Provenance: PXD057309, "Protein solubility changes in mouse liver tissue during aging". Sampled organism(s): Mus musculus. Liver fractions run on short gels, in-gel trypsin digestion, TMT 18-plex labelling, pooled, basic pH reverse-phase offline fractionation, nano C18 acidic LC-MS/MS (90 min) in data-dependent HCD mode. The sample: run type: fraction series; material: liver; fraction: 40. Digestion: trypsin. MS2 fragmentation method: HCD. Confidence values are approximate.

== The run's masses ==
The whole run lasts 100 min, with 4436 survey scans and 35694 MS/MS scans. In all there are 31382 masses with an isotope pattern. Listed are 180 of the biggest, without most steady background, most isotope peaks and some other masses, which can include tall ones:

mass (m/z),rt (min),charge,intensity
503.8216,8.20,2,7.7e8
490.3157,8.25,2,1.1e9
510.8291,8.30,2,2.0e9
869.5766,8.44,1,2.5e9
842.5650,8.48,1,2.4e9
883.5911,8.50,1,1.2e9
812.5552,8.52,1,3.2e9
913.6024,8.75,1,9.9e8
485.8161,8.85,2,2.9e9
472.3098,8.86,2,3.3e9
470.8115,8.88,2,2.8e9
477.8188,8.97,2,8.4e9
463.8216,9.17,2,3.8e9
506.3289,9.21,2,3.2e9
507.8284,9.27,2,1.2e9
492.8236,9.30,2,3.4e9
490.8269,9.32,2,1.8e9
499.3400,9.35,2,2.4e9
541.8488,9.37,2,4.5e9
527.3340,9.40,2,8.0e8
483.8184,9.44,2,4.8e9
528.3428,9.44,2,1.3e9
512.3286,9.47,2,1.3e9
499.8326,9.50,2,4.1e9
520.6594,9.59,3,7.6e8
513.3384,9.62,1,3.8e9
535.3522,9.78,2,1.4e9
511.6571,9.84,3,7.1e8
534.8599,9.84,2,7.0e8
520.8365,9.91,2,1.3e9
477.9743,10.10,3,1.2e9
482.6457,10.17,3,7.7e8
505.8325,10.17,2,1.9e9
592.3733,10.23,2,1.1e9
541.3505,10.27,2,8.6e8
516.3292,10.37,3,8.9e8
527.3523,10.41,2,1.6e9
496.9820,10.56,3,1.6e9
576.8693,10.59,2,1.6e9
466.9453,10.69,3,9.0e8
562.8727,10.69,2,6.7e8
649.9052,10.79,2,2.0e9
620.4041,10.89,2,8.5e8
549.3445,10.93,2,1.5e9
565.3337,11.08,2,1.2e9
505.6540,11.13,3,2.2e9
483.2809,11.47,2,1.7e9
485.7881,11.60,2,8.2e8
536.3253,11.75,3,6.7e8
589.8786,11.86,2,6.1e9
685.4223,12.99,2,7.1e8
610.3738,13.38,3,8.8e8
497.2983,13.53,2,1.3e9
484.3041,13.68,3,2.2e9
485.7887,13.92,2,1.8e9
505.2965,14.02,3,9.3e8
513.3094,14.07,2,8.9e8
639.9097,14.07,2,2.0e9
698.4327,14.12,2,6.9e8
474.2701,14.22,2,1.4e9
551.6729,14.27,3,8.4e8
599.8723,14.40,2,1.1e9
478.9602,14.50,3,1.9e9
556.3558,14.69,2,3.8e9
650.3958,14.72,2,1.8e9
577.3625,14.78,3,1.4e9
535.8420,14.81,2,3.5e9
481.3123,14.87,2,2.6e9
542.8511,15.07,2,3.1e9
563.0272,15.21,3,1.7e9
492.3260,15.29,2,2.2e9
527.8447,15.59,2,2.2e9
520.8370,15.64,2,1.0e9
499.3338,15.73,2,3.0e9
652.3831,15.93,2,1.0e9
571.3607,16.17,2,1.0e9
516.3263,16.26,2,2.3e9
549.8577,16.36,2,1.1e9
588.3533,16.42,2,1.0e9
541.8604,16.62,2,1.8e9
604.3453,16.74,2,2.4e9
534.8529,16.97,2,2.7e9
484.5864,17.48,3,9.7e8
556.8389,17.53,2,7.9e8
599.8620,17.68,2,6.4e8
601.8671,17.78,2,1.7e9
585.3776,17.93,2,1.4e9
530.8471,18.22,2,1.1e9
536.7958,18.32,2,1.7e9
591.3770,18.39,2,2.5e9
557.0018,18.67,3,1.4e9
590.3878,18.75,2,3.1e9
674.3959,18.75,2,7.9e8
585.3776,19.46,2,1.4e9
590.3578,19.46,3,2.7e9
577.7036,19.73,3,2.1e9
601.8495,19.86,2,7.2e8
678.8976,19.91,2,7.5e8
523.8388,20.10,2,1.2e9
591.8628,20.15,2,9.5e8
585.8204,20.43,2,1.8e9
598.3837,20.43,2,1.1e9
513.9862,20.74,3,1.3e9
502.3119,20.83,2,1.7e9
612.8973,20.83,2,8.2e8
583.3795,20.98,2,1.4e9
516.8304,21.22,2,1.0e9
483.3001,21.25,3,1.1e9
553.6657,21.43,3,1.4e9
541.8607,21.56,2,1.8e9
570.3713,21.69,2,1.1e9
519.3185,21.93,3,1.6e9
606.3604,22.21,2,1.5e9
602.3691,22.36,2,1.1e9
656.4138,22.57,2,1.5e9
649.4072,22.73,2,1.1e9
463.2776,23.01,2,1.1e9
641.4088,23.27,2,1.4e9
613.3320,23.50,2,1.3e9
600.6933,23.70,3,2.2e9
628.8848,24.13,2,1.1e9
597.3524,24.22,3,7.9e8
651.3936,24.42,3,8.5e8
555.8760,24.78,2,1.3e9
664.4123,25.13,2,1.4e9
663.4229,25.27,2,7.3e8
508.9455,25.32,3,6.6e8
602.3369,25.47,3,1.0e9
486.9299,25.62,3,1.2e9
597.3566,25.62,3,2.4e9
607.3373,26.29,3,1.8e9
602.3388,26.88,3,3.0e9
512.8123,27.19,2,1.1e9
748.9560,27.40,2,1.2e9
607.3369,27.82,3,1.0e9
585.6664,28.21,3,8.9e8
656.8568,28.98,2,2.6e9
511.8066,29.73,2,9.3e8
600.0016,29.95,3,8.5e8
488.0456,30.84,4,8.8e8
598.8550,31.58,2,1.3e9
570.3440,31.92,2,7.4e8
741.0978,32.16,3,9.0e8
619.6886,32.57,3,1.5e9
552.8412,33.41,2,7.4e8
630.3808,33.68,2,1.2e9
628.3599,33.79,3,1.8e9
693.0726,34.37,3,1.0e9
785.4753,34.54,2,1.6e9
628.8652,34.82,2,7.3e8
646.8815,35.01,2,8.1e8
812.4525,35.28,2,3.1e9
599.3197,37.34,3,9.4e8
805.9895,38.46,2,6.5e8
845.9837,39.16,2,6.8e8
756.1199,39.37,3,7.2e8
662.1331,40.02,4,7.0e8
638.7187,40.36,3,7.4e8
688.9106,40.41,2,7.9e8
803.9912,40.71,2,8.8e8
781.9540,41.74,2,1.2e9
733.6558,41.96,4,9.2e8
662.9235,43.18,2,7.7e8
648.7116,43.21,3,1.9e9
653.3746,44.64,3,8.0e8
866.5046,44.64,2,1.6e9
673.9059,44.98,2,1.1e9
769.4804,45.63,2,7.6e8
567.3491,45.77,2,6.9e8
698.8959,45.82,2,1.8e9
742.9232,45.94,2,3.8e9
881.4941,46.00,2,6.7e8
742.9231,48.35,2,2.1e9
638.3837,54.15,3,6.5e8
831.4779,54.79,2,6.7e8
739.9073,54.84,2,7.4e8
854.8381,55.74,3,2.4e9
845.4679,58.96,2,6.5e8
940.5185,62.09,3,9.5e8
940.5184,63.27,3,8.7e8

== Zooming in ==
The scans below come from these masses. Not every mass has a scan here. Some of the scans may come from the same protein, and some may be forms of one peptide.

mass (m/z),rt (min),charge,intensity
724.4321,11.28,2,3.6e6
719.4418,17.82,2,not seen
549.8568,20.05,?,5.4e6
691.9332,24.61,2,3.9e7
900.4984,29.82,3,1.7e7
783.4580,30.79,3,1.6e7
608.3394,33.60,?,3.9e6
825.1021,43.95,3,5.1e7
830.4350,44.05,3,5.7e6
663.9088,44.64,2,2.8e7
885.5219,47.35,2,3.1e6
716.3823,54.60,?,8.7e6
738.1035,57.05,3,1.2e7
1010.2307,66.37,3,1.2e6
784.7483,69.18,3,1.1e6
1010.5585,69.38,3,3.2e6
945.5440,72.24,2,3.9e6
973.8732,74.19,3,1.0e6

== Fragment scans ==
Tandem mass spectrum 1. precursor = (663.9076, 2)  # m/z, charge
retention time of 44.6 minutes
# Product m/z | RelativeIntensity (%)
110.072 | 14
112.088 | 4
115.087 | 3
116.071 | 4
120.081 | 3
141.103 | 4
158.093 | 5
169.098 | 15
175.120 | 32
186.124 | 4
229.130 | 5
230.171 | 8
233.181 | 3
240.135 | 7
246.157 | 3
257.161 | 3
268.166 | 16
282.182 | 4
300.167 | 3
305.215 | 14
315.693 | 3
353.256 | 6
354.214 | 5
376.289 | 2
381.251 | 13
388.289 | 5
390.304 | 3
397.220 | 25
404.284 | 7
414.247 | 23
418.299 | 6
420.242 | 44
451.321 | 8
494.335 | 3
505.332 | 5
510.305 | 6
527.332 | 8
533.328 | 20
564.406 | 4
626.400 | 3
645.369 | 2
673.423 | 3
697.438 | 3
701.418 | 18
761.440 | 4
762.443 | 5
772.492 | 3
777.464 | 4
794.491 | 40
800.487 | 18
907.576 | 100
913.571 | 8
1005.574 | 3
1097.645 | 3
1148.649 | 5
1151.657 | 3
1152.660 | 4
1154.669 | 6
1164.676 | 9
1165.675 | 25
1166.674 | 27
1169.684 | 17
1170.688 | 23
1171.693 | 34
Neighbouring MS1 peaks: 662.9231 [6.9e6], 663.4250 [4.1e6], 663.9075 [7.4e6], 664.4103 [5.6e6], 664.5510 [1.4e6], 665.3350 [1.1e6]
What each peak is: y1 +R at 175.120; y2 +A at 246.157; y4 +PA at 414.247; y5 +L at 527.332; y6 +V at 626.400; y7 +A at 697.438; y8 +P at 794.491; y9 +I at 907.576; b1 +(+304.21)-D at 420.242; b2 +I at 533.328; b4 +PA at 701.418; b5 +V at 800.487; b6 +L at 913.571; y1-17 at 158.093; y2-17 at 229.130; y3-17 at 300.167; y4-17 at 397.220; y5-17 at 510.305; y8-17 at 777.464; a2 at 505.332; a4 at 673.423; a5 at 772.492; int(PA-28) at 141.103; int(PA) at 169.098; int(PAA) at 240.135; int(PAV) at 268.166; int(IPA) at 282.182; int(IPAV) at 381.251; imm. R-17 at 112.088; whole tag at 305.215
Likeliest peptide: (+304.21)-DIPAVLPAAR
Estimated confidence: 99%

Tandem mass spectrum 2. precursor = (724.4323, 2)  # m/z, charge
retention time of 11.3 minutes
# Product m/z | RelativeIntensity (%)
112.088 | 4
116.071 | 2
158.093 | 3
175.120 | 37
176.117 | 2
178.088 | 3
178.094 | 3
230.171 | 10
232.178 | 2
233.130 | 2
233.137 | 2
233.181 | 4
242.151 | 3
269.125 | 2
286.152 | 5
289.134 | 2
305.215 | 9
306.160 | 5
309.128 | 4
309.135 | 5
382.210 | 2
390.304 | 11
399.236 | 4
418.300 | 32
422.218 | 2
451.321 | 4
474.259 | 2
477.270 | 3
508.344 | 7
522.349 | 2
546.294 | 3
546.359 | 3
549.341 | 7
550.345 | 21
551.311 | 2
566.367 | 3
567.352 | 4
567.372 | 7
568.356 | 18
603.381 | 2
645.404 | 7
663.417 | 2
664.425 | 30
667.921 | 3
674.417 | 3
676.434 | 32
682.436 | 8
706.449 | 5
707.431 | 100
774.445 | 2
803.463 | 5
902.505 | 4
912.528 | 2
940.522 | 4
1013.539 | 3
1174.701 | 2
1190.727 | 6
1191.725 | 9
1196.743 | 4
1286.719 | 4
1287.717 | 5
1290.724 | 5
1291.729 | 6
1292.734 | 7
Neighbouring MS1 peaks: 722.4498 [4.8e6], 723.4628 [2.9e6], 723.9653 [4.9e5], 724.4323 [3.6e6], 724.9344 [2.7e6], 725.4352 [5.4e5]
What each peak is: y1 +K(+304.21) at 451.321; y2 +G at 508.344; y3 +H at 645.404; y4 +E at 774.445; y6 +GA at 902.505; b1 +(+304.21)-L at 418.300; b2 +Q at 546.359; b3 +G at 603.381; b4 +A at 674.417; b5 +E at 803.463; b6 +H at 940.522; y7-17 at 1013.539; a1 at 390.304; a6 at 912.528; whole tag at 305.215
Likeliest peptide: (+304.21)-LQGAEHGK(+304.21)
Estimated confidence: 99%

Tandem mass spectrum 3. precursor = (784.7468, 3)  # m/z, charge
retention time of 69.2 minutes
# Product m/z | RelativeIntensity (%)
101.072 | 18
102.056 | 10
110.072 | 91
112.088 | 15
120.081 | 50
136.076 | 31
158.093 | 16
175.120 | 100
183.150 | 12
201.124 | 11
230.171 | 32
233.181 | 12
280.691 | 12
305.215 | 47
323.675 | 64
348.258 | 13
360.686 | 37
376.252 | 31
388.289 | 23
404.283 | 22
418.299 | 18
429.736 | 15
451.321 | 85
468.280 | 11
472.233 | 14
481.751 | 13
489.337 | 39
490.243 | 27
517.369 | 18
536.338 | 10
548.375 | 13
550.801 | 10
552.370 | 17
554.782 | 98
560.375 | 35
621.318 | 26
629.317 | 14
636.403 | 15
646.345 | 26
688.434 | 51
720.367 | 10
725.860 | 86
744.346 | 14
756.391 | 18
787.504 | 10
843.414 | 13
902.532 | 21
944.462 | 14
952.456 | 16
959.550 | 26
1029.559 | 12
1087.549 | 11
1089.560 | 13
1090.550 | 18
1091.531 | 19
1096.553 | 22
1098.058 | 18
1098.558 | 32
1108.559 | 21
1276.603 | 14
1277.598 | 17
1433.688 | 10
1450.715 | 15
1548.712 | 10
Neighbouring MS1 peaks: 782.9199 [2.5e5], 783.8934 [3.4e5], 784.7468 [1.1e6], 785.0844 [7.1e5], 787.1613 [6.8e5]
What each peak is: y1 +R at 175.120; y3 +WE at 490.243; y4 +R at 646.345; y4(2+) at 323.675; y8 at 1108.559; y8(2+) at 554.782; y12 at 1450.715; y12(2+) at 725.860; b1 +(+304.21)-A at 376.252; b2 +L at 489.337; b3 +A at 560.375; b4 +Q at 688.434; b5 +V at 787.504; b6 +D at 902.532; b7 +G at 959.550; b17(2+) at 1089.560; y1-17 at 158.093; y3-18 at 472.233; y4-17 at 629.317; y5-17 at 744.346; y6-17 at 843.414; y7-17 at 944.462; y8-18 at 1090.550; y8-17 at 1091.531; y10-18 at 1276.603; y10-17 at 1277.598; y12-17 at 1433.688; y13-17 at 1548.712; a1 at 348.258; int(TV) at 201.124; imm. Q at 101.072; imm. E at 102.056; imm. R-17 at 112.088; imm. F at 120.081; whole tag at 305.215
Likeliest peptide: (+304.21)-ALAQVDGVADFTVDRWER
Estimated confidence: 90%

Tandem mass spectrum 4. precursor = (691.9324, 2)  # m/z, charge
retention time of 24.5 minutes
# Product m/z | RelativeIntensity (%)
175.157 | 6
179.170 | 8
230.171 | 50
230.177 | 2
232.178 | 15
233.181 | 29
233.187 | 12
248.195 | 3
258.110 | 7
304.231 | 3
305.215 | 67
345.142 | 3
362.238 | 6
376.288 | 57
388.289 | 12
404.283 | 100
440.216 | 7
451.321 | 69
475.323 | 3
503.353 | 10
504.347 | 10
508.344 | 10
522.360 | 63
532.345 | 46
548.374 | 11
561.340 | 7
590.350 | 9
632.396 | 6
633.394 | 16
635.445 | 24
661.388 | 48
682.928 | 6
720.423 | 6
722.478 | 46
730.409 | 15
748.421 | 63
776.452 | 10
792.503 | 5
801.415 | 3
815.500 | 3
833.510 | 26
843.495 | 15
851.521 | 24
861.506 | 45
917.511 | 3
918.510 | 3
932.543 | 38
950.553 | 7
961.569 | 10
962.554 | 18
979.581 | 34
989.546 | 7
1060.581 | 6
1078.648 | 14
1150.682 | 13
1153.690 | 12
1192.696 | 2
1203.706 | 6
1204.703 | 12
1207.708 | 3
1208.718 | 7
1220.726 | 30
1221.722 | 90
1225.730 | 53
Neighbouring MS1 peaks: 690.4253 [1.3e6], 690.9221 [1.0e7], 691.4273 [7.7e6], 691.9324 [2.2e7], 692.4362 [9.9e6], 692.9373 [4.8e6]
What each peak is: y1 +K(+304.21) at 451.321; y2 +A at 522.360; y3 +L at 635.445; y4 +S at 722.478; y5 +E at 851.521; y6 +Q at 979.581; b1 +(+304.21)-V at 404.283; b2 +Q at 532.345; b3 +E at 661.388; b4 +S at 748.421; b5 +L at 861.506; b6 +A at 932.543; y5-18 at 833.510; y6-18 at 961.569; y6-17 at 962.554; b4-18 at 730.409; b5-18 at 843.495; a1 at 376.288; a2 at 504.347; a3 at 633.394; a4 at 720.423; prec-18(2+) at 682.928; int(QE) at 258.110; int(QES) at 345.142; whole tag at 305.215
Likeliest peptide: (+304.21)-VQESLAK(+304.21)
Estimated confidence: 99%

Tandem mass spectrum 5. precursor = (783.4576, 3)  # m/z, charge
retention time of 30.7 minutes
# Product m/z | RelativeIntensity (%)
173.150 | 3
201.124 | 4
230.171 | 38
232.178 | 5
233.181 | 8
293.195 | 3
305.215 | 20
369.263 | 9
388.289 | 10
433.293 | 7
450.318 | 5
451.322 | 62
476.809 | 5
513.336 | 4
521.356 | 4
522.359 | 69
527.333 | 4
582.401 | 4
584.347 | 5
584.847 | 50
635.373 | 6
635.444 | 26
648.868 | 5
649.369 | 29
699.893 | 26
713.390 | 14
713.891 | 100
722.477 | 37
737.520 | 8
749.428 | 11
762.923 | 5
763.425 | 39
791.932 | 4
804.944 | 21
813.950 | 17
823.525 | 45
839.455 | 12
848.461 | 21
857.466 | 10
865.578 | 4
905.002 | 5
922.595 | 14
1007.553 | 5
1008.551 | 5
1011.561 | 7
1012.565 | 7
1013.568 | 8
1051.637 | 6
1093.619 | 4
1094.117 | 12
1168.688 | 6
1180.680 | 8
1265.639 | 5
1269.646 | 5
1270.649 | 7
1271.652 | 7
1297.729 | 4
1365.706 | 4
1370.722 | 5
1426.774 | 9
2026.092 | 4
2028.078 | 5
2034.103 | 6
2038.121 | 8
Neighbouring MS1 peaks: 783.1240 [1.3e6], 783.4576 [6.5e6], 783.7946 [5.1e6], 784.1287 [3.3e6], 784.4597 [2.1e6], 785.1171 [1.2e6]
What each peak is: y1 +K(+304.21) at 451.322; y2 +A at 522.359; y3 +L at 635.444; y4 +S at 722.477; y5 +T at 823.525; y6 +V at 922.595; y7 +E at 1051.637; y8 +E at 1180.680; b1 +(+304.21)-K(+304.21) at 737.520; b1(2+) at 369.263; b2 +Q at 865.578; b2(2+) at 433.293; b3(2+) +S at 476.809; b4(2+) +T at 527.333; b5 +D at 1168.688; b5(2+) at 584.847; b6 +E at 1297.729; b6(2+) at 649.369; b7 +E at 1426.774; b7(2+) at 713.891; b8(2+) +V at 763.425; b9(2+) +T at 813.950; b10(2+) +S at 857.466; b9-18(2+) at 804.944; b10-18(2+) at 848.461; b11-18(2+) at 905.002; int(VT) at 201.124; whole tag at 305.215
Likeliest peptide: (+304.21)-K(+304.21)QSTDEEVTSLAK(+304.21)
Estimated confidence: 99%

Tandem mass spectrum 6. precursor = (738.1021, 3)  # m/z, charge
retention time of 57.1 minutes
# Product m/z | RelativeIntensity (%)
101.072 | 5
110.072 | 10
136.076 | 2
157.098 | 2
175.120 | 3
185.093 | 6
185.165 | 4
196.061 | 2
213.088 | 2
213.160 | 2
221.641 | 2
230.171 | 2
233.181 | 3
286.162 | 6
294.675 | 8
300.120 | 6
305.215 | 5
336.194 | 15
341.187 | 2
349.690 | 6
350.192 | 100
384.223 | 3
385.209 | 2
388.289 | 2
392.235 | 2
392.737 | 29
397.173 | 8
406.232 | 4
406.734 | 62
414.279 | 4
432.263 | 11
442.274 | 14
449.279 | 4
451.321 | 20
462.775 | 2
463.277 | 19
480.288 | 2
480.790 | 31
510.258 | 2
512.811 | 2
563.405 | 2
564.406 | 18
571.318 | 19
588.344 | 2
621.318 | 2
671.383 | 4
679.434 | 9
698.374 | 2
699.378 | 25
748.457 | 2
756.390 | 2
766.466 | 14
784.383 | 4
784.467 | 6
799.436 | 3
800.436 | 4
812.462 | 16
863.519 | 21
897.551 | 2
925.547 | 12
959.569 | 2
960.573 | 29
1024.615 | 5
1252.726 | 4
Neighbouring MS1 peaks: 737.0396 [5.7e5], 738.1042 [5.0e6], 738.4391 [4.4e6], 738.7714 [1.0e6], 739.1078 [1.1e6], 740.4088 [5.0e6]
What each peak is: y1 +K(+304.21) at 451.321; y2 +L at 564.406; y3 +D at 679.434; y4 +S at 766.466; y5 +P at 863.519; y5(2+) at 432.263; y6 +P at 960.573; y6(2+) at 480.790; b1 +(+304.21)-H at 442.274; b1(2+) at 221.641; b2 +E at 571.318; b2(2+) at 286.162; b3 +Q at 699.378; b3(2+) at 350.192; b4 +I at 812.462; b4(2+) at 406.734; b5 +L at 925.547; b5(2+) at 463.277; b6 +V at 1024.615; b6(2+) at 512.811; b8 +LD at 1252.726; y4-18 at 748.457; b3-18(2+) at 341.187; a1 at 414.279; a3 at 671.383; a4 at 784.467; a5 at 897.551; int(PS-28) at 157.098; int(PS) at 185.093; int(LV-28) at 185.165; int(DP) at 213.088; int(LV) at 213.160; int(PSD) at 300.120; int(DPPS) at 397.173; int(PPSDL) at 510.258; imm. Q at 101.072; imm. H at 110.072; whole tag at 305.215
Likeliest peptide: (+304.21)-HEQILVLDPPSDLK(+304.21)
Estimated confidence: 99%

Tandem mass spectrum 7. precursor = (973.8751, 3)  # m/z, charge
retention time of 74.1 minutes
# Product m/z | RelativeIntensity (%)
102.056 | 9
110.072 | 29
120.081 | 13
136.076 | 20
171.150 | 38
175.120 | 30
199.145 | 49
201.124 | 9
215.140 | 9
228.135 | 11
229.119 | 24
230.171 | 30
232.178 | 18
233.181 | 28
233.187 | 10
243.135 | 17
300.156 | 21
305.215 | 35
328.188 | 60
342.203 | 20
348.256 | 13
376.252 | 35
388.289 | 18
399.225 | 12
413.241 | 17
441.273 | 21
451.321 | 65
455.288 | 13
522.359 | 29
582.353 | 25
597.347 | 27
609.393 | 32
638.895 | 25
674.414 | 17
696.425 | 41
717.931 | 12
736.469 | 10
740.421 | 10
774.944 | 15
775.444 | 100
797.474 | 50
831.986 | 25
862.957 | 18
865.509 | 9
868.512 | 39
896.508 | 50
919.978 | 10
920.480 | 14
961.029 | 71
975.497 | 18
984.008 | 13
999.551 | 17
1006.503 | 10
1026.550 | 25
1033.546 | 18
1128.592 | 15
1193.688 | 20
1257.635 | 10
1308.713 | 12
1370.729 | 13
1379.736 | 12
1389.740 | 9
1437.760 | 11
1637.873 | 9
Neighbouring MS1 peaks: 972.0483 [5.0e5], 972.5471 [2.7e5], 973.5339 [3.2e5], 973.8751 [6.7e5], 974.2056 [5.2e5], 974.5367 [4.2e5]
What each peak is: y1 +K(+304.21) at 451.321; y2 +A at 522.359; y3 +S at 609.393; y4 +S at 696.425; y5 +T at 797.474; y6 +A at 868.512; y7 +M at 999.551; y8 +E at 1128.592; y9 +E at 1257.635; y10 +L at 1370.729; b1 +(+304.21)-A at 376.252; b5(2+) at 582.353; b6(2+) +L at 638.895; b7(2+) +A at 674.414; b8(2+) +S at 717.931; b9(2+) +D at 775.444; b10(2+) +L at 831.986; b11(2+) +E at 896.508; b12(2+) +E at 961.029; b13(2+) +M at 1026.550; a1 at 348.256; int(DL-28) at 201.124; int(EL-28) at 215.140; int(DL) at 229.119; int(EL) at 243.135; imm. E at 102.056; whole tag at 305.215
Likeliest peptide: (+304.21)-APK(+304.21)EELASDLEEMATSSAK(+304.21)
Estimated confidence: 99%

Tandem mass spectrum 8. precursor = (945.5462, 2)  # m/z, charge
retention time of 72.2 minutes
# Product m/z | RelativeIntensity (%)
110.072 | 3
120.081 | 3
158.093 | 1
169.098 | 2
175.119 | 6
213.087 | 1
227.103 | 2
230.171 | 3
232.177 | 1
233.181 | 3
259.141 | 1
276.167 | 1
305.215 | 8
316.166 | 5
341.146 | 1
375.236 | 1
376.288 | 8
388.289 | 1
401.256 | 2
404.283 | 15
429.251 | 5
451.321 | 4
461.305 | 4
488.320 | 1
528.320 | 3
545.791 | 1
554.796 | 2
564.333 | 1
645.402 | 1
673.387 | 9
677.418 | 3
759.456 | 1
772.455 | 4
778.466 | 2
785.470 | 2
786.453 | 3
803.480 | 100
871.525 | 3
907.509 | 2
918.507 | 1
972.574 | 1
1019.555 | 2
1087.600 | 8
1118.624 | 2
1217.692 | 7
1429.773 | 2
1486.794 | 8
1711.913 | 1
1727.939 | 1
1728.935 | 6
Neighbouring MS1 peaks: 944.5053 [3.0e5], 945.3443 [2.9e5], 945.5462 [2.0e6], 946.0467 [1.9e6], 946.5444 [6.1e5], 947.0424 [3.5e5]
What each peak is: y1 +R at 175.119; y2 +T at 276.167; y3 +V at 375.236; y4 +L at 488.320; y7 +PAF at 803.480; y8 +D at 918.507; y9 +T at 1019.555; y10 +V at 1118.624; y11 +V at 1217.692; y13 +PD at 1429.773; y14 +G at 1486.794; b1 +(+304.21)-V at 404.283; b2 +G at 461.305; b4 +PD at 673.387; b5 +V at 772.455; b6 +V at 871.525; b7 +T at 972.574; b8 +D at 1087.600; y1-17 at 158.093; y2-17 at 259.141; y7-18 at 785.470; y7-17 at 786.453; a1 at 376.288; int(PA) at 169.098; int(PD) at 213.087; int(PAF) at 316.166; int(PAFL) at 429.251; int(PAFLV) at 528.320; imm. F at 120.081; whole tag at 305.215
Likeliest peptide: (+304.21)-VGPDVVTDPAFLVTR
Estimated confidence: 99%

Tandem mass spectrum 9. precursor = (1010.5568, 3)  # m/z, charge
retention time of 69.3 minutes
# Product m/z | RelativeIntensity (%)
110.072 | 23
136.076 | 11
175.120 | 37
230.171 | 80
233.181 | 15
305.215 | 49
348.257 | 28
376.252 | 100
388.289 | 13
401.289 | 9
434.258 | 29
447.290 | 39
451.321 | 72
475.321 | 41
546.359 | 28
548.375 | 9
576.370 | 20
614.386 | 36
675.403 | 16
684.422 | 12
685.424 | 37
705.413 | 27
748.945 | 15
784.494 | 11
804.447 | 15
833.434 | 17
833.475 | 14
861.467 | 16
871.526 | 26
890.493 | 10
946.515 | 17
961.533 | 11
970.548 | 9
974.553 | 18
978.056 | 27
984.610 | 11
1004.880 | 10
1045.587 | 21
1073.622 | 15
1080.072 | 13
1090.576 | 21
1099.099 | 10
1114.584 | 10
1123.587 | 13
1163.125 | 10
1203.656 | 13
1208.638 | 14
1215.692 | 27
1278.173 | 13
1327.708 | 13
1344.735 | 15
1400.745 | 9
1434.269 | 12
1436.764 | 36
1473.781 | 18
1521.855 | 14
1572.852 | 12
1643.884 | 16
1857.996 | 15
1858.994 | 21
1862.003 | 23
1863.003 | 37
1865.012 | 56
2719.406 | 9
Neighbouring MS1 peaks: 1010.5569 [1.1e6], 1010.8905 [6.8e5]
What each peak is: y1 +K(+304.21) at 451.321; y2 +Y at 614.386; y3 +A at 685.424; y4 +V at 784.494; y5 +S at 871.526; y6 +L at 984.610; y9(2+) +RNL at 684.422; y10(2+) +E at 748.945; y14(2+) at 970.548; y17(2+) +GAE at 1099.099; y18(2+) +Q at 1163.125; y20(2+) +TE at 1278.173; y21(2+) +V at 1327.708; b1 +(+304.21)-A at 376.252; b2 +V at 475.321; b3 +T at 576.370; b4 +E at 705.413; b5 +Q at 833.475; b6 +G at 890.493; b7 +A at 961.533; b8 +E at 1090.576; b9 +L at 1203.656; b17(2+) at 1080.072; b18(2+) +S at 1123.587; b20(2+) +VA at 1208.638; b18-18(2+) at 1114.584; a1 at 348.257; a3 at 548.375; prec-17(3+) at 1004.880; imm. Y at 136.076; whole tag at 305.215
Likeliest peptide: (+304.21)-AVTEQGAELSNEERNLLSVAYK(+304.21)
Estimated confidence: 99%

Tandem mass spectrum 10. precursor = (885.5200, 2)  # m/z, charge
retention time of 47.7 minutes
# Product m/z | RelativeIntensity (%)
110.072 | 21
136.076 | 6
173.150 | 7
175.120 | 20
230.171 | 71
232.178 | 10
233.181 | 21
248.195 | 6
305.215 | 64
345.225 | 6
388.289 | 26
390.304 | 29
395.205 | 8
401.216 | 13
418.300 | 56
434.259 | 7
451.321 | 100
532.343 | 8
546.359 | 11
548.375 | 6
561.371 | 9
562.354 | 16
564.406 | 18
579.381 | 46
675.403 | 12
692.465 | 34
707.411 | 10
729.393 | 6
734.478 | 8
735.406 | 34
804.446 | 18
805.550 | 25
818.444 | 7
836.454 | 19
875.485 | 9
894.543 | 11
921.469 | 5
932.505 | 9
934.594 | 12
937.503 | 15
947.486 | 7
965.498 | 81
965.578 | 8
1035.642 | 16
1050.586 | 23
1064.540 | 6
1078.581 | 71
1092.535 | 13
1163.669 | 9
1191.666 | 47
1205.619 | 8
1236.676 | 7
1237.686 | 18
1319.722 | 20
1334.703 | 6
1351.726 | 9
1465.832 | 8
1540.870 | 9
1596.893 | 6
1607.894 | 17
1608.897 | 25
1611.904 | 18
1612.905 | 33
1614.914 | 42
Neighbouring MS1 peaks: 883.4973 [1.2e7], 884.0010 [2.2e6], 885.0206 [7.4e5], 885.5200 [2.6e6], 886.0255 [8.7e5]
What each peak is: y1 +K(+304.21) at 451.321; y2 +Q at 579.381; y3 +I at 692.465; y4 +L at 805.550; y5 +E at 934.594; y6 +T at 1035.642; y7(2+) +K(+304.21) at 734.478; b3 +(+42.01)-MEK(+304.21) at 735.406; b4 +T at 836.454; b5 +E at 965.498; b6 +L at 1078.581; b7 +I at 1191.666; b8 +Q at 1319.722; y2-18 at 561.371; y2-17 at 562.354; b4-18 at 818.444; b5-18 at 947.486; a3 at 707.411; a5 at 937.503; a6 at 1050.586; a7 at 1163.669; whole tag at 305.215
Likeliest peptide: (+42.01)-MEK(+304.21)TELIQK(+304.21)
Estimated confidence: 90%

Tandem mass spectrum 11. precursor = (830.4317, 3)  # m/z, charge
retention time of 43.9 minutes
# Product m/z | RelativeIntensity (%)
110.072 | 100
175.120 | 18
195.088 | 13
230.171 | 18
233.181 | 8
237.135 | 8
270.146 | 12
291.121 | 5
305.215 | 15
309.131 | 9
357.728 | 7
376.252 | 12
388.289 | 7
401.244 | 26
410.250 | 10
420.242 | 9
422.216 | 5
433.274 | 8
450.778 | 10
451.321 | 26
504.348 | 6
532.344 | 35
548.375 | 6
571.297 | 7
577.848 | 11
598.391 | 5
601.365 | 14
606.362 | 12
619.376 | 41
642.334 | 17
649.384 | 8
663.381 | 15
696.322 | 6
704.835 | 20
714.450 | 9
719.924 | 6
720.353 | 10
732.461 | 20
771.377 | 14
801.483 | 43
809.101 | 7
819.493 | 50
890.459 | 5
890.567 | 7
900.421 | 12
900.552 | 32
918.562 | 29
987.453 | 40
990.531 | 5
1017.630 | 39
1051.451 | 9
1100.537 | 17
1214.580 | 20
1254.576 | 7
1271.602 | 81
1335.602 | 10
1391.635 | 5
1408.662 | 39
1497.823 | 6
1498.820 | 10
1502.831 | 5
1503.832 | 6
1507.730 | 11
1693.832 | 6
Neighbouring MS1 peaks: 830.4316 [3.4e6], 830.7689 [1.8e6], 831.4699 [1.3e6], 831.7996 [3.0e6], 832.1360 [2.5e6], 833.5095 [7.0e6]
What each peak is: y1 +R at 175.120; y9 at 1051.451; y12 +GNL at 1335.602; b1 +(+304.21)-A at 376.252; b2 +G at 433.274; b3 +V at 532.344; b4 +S at 619.376; b5 +I at 732.461; b6 +S at 819.493; b7 +V at 918.562; b8 +V at 1017.630; b9(2+) +H at 577.848; b10(2+) +G at 606.362; b11(2+) +N at 663.381; b12(2+) +L at 719.924; y5-64 at 571.297; y6-64 at 642.334; y7-64 at 771.377; y8-64 at 900.421; y9-64 at 987.453; y10-64 at 1100.537; y11-64 at 1214.580; y12-64 at 1271.602; y13-64 at 1408.662; y14-64 at 1507.730; y16-64 at 1693.832; b4-18 at 601.365; b5-18 at 714.450; b6-18 at 801.483; b7-18 at 900.552; a3 at 504.348; a7 at 890.567; prec-64(3+) at 809.101; int(HG) at 195.088; int(VH) at 237.135; int(HGN) at 309.131; int(HGNL) at 422.216; imm. H at 110.072; whole tag at 305.215
Likeliest peptide: (+304.21)-AGVSISVVHGNLSEEAANQM(+15.99)R
Estimated confidence: 99%

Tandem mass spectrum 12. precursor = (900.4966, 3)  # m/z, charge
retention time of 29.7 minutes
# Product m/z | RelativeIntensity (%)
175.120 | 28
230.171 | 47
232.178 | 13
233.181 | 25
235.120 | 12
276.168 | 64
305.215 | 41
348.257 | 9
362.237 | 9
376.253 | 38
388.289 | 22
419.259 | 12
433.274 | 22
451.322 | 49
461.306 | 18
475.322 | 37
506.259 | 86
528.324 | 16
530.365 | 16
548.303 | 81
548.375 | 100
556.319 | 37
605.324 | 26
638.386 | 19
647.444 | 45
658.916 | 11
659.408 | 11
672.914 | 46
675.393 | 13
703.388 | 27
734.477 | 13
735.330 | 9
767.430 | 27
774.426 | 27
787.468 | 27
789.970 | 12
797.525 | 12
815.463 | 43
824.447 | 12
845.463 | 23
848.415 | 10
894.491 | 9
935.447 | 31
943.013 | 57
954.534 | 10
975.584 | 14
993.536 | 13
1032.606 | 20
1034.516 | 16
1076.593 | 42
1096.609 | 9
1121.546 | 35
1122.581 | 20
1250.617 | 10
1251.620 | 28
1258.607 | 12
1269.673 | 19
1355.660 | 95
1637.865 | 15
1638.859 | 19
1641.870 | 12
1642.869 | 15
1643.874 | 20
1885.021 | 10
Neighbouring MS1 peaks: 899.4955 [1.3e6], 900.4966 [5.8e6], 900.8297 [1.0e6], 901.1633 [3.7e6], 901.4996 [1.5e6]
What each peak is: y1 +R at 175.120; y2 +T at 276.168; y4 +TE at 506.259; y6 +ND at 735.330; y7 +L at 848.415; y8 +S at 935.447; y9 +V at 1034.516; y10 +S at 1121.546; y11 +H at 1258.607; y12 +P at 1355.660; y13(2+) +K(+304.21) at 894.491; y14 +P at 1885.021; y14(2+) at 943.013; y17(2+) +GPL at 1076.593; b1 +(+304.21)-Q at 433.274; b2 +D at 548.303; b3 +G at 605.324; b5 +PL at 815.463; b7(2+) +PK(+304.21) at 672.914; b9(2+) +PH at 789.970; a5 at 787.468; int(PH) at 235.120; int(PK(+304.21)) at 530.365; whole tag at 305.215
Likeliest peptide: (+304.21)-QDGPLPK(+304.21)PHSVSLNDTETR
Estimated confidence: 99%
Likely interfering peptide: (+304.21)-GGHFAAFEEPK(+304.21)/2 at m/z 899.50, with b2 at 419.259; y1 at 451.322; y2 at 548.375; b3 at 556.319; b4 at 703.388; b5 at 774.426; b6 at 845.463; b9 at 1250.617

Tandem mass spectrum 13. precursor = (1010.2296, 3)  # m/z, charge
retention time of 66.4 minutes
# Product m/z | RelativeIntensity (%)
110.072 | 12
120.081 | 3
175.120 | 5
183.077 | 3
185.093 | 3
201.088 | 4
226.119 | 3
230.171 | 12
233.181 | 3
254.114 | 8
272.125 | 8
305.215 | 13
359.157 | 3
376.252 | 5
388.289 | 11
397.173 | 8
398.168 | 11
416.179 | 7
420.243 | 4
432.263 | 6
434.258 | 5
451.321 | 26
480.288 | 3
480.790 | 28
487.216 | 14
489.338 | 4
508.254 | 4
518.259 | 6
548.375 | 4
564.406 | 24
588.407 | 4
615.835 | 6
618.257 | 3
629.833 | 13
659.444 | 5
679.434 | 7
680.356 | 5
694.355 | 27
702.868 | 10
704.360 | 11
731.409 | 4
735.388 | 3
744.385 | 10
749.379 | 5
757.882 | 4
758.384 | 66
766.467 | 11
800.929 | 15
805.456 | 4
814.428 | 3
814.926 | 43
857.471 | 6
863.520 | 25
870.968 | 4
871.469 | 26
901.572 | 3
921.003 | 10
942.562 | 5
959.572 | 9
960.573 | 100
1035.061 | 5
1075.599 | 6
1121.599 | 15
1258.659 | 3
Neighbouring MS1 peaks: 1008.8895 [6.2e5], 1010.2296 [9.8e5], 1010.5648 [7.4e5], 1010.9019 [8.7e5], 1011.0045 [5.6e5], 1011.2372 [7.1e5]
Against scan 6, the neutral mass is about 816.38 Da heavier. Shared peaks include scan 6's y1, y2, y3, y4, y5, y5(2+), y6 and y6(2+). Shifted by that mass, divided by the ion's charge: scan 6's b1 to 1258.659 (b10 here), b1(2+) to 629.833 (b10(2+) here), b2(2+) to 694.355 (b11(2+) here), b3(2+) to 758.384 (b12(2+) here), b4(2+) to 814.926 (b13(2+) here).
What each peak is: y1 +K(+304.21) at 451.321; y2 +L at 564.406; y3 +D at 679.434; y4 +S at 766.467; y5 +P at 863.520; y5(2+) at 432.263; y6 +P at 960.573; y6(2+) at 480.790; y7 +D at 1075.599; b2 +(+42.01)-AS at 201.088; b3 +A at 272.125; b4 +S at 359.157; b5 +G at 416.179; b6 +A at 487.216; b7 +M at 618.257; b9 +AK(+304.21) at 1121.599; b10 +H at 1258.659; b10(2+) at 629.833; b11(2+) +E at 694.355; b12(2+) +Q at 758.384; b13(2+) +I at 814.926; b14(2+) +L at 871.469; b15(2+) +V at 921.003; b17(2+) +LD at 1035.061; y6-18 at 942.562; b2-18 at 183.077; b3-18 at 254.114; b5-18 at 398.168; b12-18(2+) at 749.379; int(PS) at 185.093; int(DPPS) at 397.173; int(HEQI) at 508.254; imm. H at 110.072; whole tag at 305.215
Likeliest peptide: (+42.01)-ASASGAMAK(+304.21)HEQILVLDPPSDLK(+304.21)
Estimated confidence: 99%

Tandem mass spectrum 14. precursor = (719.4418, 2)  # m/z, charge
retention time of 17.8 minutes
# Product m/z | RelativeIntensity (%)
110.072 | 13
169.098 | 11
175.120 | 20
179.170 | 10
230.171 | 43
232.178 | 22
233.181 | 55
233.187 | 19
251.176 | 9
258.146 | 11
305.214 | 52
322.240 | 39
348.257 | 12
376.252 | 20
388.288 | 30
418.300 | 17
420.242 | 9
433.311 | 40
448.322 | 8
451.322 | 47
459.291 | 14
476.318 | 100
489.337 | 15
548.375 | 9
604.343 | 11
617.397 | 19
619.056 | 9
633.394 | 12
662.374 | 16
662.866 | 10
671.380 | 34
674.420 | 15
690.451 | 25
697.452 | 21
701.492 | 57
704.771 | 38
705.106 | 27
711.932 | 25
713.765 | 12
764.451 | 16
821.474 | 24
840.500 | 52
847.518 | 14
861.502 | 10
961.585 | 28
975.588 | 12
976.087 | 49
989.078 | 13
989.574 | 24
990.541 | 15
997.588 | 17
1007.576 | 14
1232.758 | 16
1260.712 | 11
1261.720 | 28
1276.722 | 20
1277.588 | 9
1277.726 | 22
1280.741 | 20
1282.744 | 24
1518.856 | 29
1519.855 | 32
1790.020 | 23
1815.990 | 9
What each peak is: y1 +K(+304.21) at 451.322; y4 +PSE at 764.451; y5 +G at 821.474; b1 +(+304.21)-A at 376.252; b2 +L at 489.337; b3 +Q at 617.397; b4 +G at 674.420; y1-18 at 433.311; b6-18 at 840.500; a1 at 348.257; whole tag at 305.214
Likeliest peptide: (+304.21)-ALQGPSEK(+304.21)
Estimated confidence: 90%

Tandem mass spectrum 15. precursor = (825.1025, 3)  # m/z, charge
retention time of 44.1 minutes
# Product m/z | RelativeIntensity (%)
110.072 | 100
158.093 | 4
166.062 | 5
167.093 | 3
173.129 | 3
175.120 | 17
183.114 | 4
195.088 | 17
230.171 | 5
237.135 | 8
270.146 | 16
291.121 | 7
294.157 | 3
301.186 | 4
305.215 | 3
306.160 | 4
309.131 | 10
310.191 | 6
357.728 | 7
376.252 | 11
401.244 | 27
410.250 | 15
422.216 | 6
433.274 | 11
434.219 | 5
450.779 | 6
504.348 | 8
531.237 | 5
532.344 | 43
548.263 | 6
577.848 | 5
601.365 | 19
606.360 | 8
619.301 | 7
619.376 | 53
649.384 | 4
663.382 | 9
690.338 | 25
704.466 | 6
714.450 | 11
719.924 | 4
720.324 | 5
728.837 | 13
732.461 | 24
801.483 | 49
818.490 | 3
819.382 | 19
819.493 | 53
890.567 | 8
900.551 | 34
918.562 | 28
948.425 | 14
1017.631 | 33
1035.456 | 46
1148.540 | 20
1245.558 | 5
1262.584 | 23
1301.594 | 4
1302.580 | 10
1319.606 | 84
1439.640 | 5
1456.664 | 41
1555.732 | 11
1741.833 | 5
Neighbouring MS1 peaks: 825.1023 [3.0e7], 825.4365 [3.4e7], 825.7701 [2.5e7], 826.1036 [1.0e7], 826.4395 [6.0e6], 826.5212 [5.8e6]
Relative to scan 11, the neutral mass is about 15.99 Da lighter. The peaks in common include that scan's b6, b7, b8, b9(2+), b10(2+), b11(2+), b12(2+) and y1. Shifted by that mass: that scan's y9 to 1035.456, y12 to 1319.606.
What each peak is: y1 +R at 175.120; y2 +M at 306.160; y3 +Q at 434.219; y4 +N at 548.263; y5 +A at 619.301; y6 +A at 690.338; y7 +E at 819.382; y8 +E at 948.425; y9 +S at 1035.456; y10 +L at 1148.540; y11 +N at 1262.584; y12 +G at 1319.606; y13 +H at 1456.664; y13(2+) at 728.837; y14 +V at 1555.732; y16 +SV at 1741.833; b1 +(+304.21)-A at 376.252; b2 +G at 433.274; b3 +V at 532.344; b4 +S at 619.376; b5 +I at 732.461; b6 +S at 819.493; b7 +V at 918.562; b8 +V at 1017.631; b9(2+) +H at 577.848; b10(2+) +G at 606.360; b11(2+) +N at 663.382; b12(2+) +L at 719.924; y1-17 at 158.093; y4-17 at 531.237; y11-17 at 1245.558; y12-18 at 1301.594; y12-17 at 1302.580; y13-17 at 1439.640; y13-17(2+) at 720.324; b4-18 at 601.365; b5-18 at 714.450; b6-18 at 801.483; b7-18 at 900.551; a3 at 504.348; a5 at 704.466; a7 at 890.567; int(HG-28) at 167.093; int(HG) at 195.088; int(VH) at 237.135; int(VHG) at 294.157; int(HGN) at 309.131; int(HGNL) at 422.216; imm. H at 110.072; whole tag at 305.215
Likeliest peptide: (+304.21)-AGVSISVVHGNLSEEAANQMR
Estimated confidence: 99%

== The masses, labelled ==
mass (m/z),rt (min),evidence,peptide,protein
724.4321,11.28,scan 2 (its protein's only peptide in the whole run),(+304.21)-LQGAEHGK(+304.21),Dync1li2 (rests on one peptide)
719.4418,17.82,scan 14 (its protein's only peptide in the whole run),(+304.21)-ALQGPSEK(+304.21),Slx4 (rests on one peptide)
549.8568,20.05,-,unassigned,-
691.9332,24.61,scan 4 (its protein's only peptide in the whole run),(+304.21)-VQESLAK(+304.21),Tap1 (rests on one peptide)
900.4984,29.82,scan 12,(+304.21)-QDGPLPK(+304.21)PHSVSLNDTETR,Vapa
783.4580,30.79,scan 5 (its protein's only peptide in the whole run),(+304.21)-K(+304.21)QSTDEEVTSLAK(+304.21),Tcea1 (rests on one peptide)
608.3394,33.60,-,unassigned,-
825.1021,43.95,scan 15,(+304.21)-AGVSISVVHGNLSEEAANQMR,Cpox
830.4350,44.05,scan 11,(+304.21)-AGVSISVVHGNLSEEAANQM(+15.99)R,Cpox
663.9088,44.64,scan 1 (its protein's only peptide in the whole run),(+304.21)-DIPAVLPAAR,Yipf3 (rests on one peptide)
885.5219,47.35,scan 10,(+42.01)-MEK(+304.21)TELIQK(+304.21),Ywhaq
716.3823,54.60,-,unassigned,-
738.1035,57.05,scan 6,(+304.21)-HEQILVLDPPSDLK(+304.21),Vapa
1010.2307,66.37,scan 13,(+42.01)-ASASGAMAK(+304.21)HEQILVLDPPSDLK(+304.21),Vapa
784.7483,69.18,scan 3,(+304.21)-ALAQVDGVADFTVDRWER,Cpox
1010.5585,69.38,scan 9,(+304.21)-AVTEQGAELSNEERNLLSVAYK(+304.21),Ywhaq
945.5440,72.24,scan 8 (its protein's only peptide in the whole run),(+304.21)-VGPDVVTDPAFLVTR,Imp3 (rests on one peptide)
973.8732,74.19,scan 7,(+304.21)-APK(+304.21)EELASDLEEMATSSAK(+304.21),Nop56

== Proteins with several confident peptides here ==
- Scans 3, 11 and 15: 2 peptides of Oxygen-dependent coproporphyrinogen-III oxidase, mitochondrial (Cpox, P36552). These scans cover residues 155-172 and 192-212 of its 443 residues.
- Scans 6, 12 and 13: 3 peptides of Vesicle-associated membrane protein-associated protein A (Vapa, Q9WV55). These scans cover residues 2-24 and 155-173 of its 249 residues.
- Scans 9 and 10: 2 peptides of 14-3-3 protein theta (Ywhaq, P68254). These scans cover residues 1-9 and 28-49 of its 245 residues.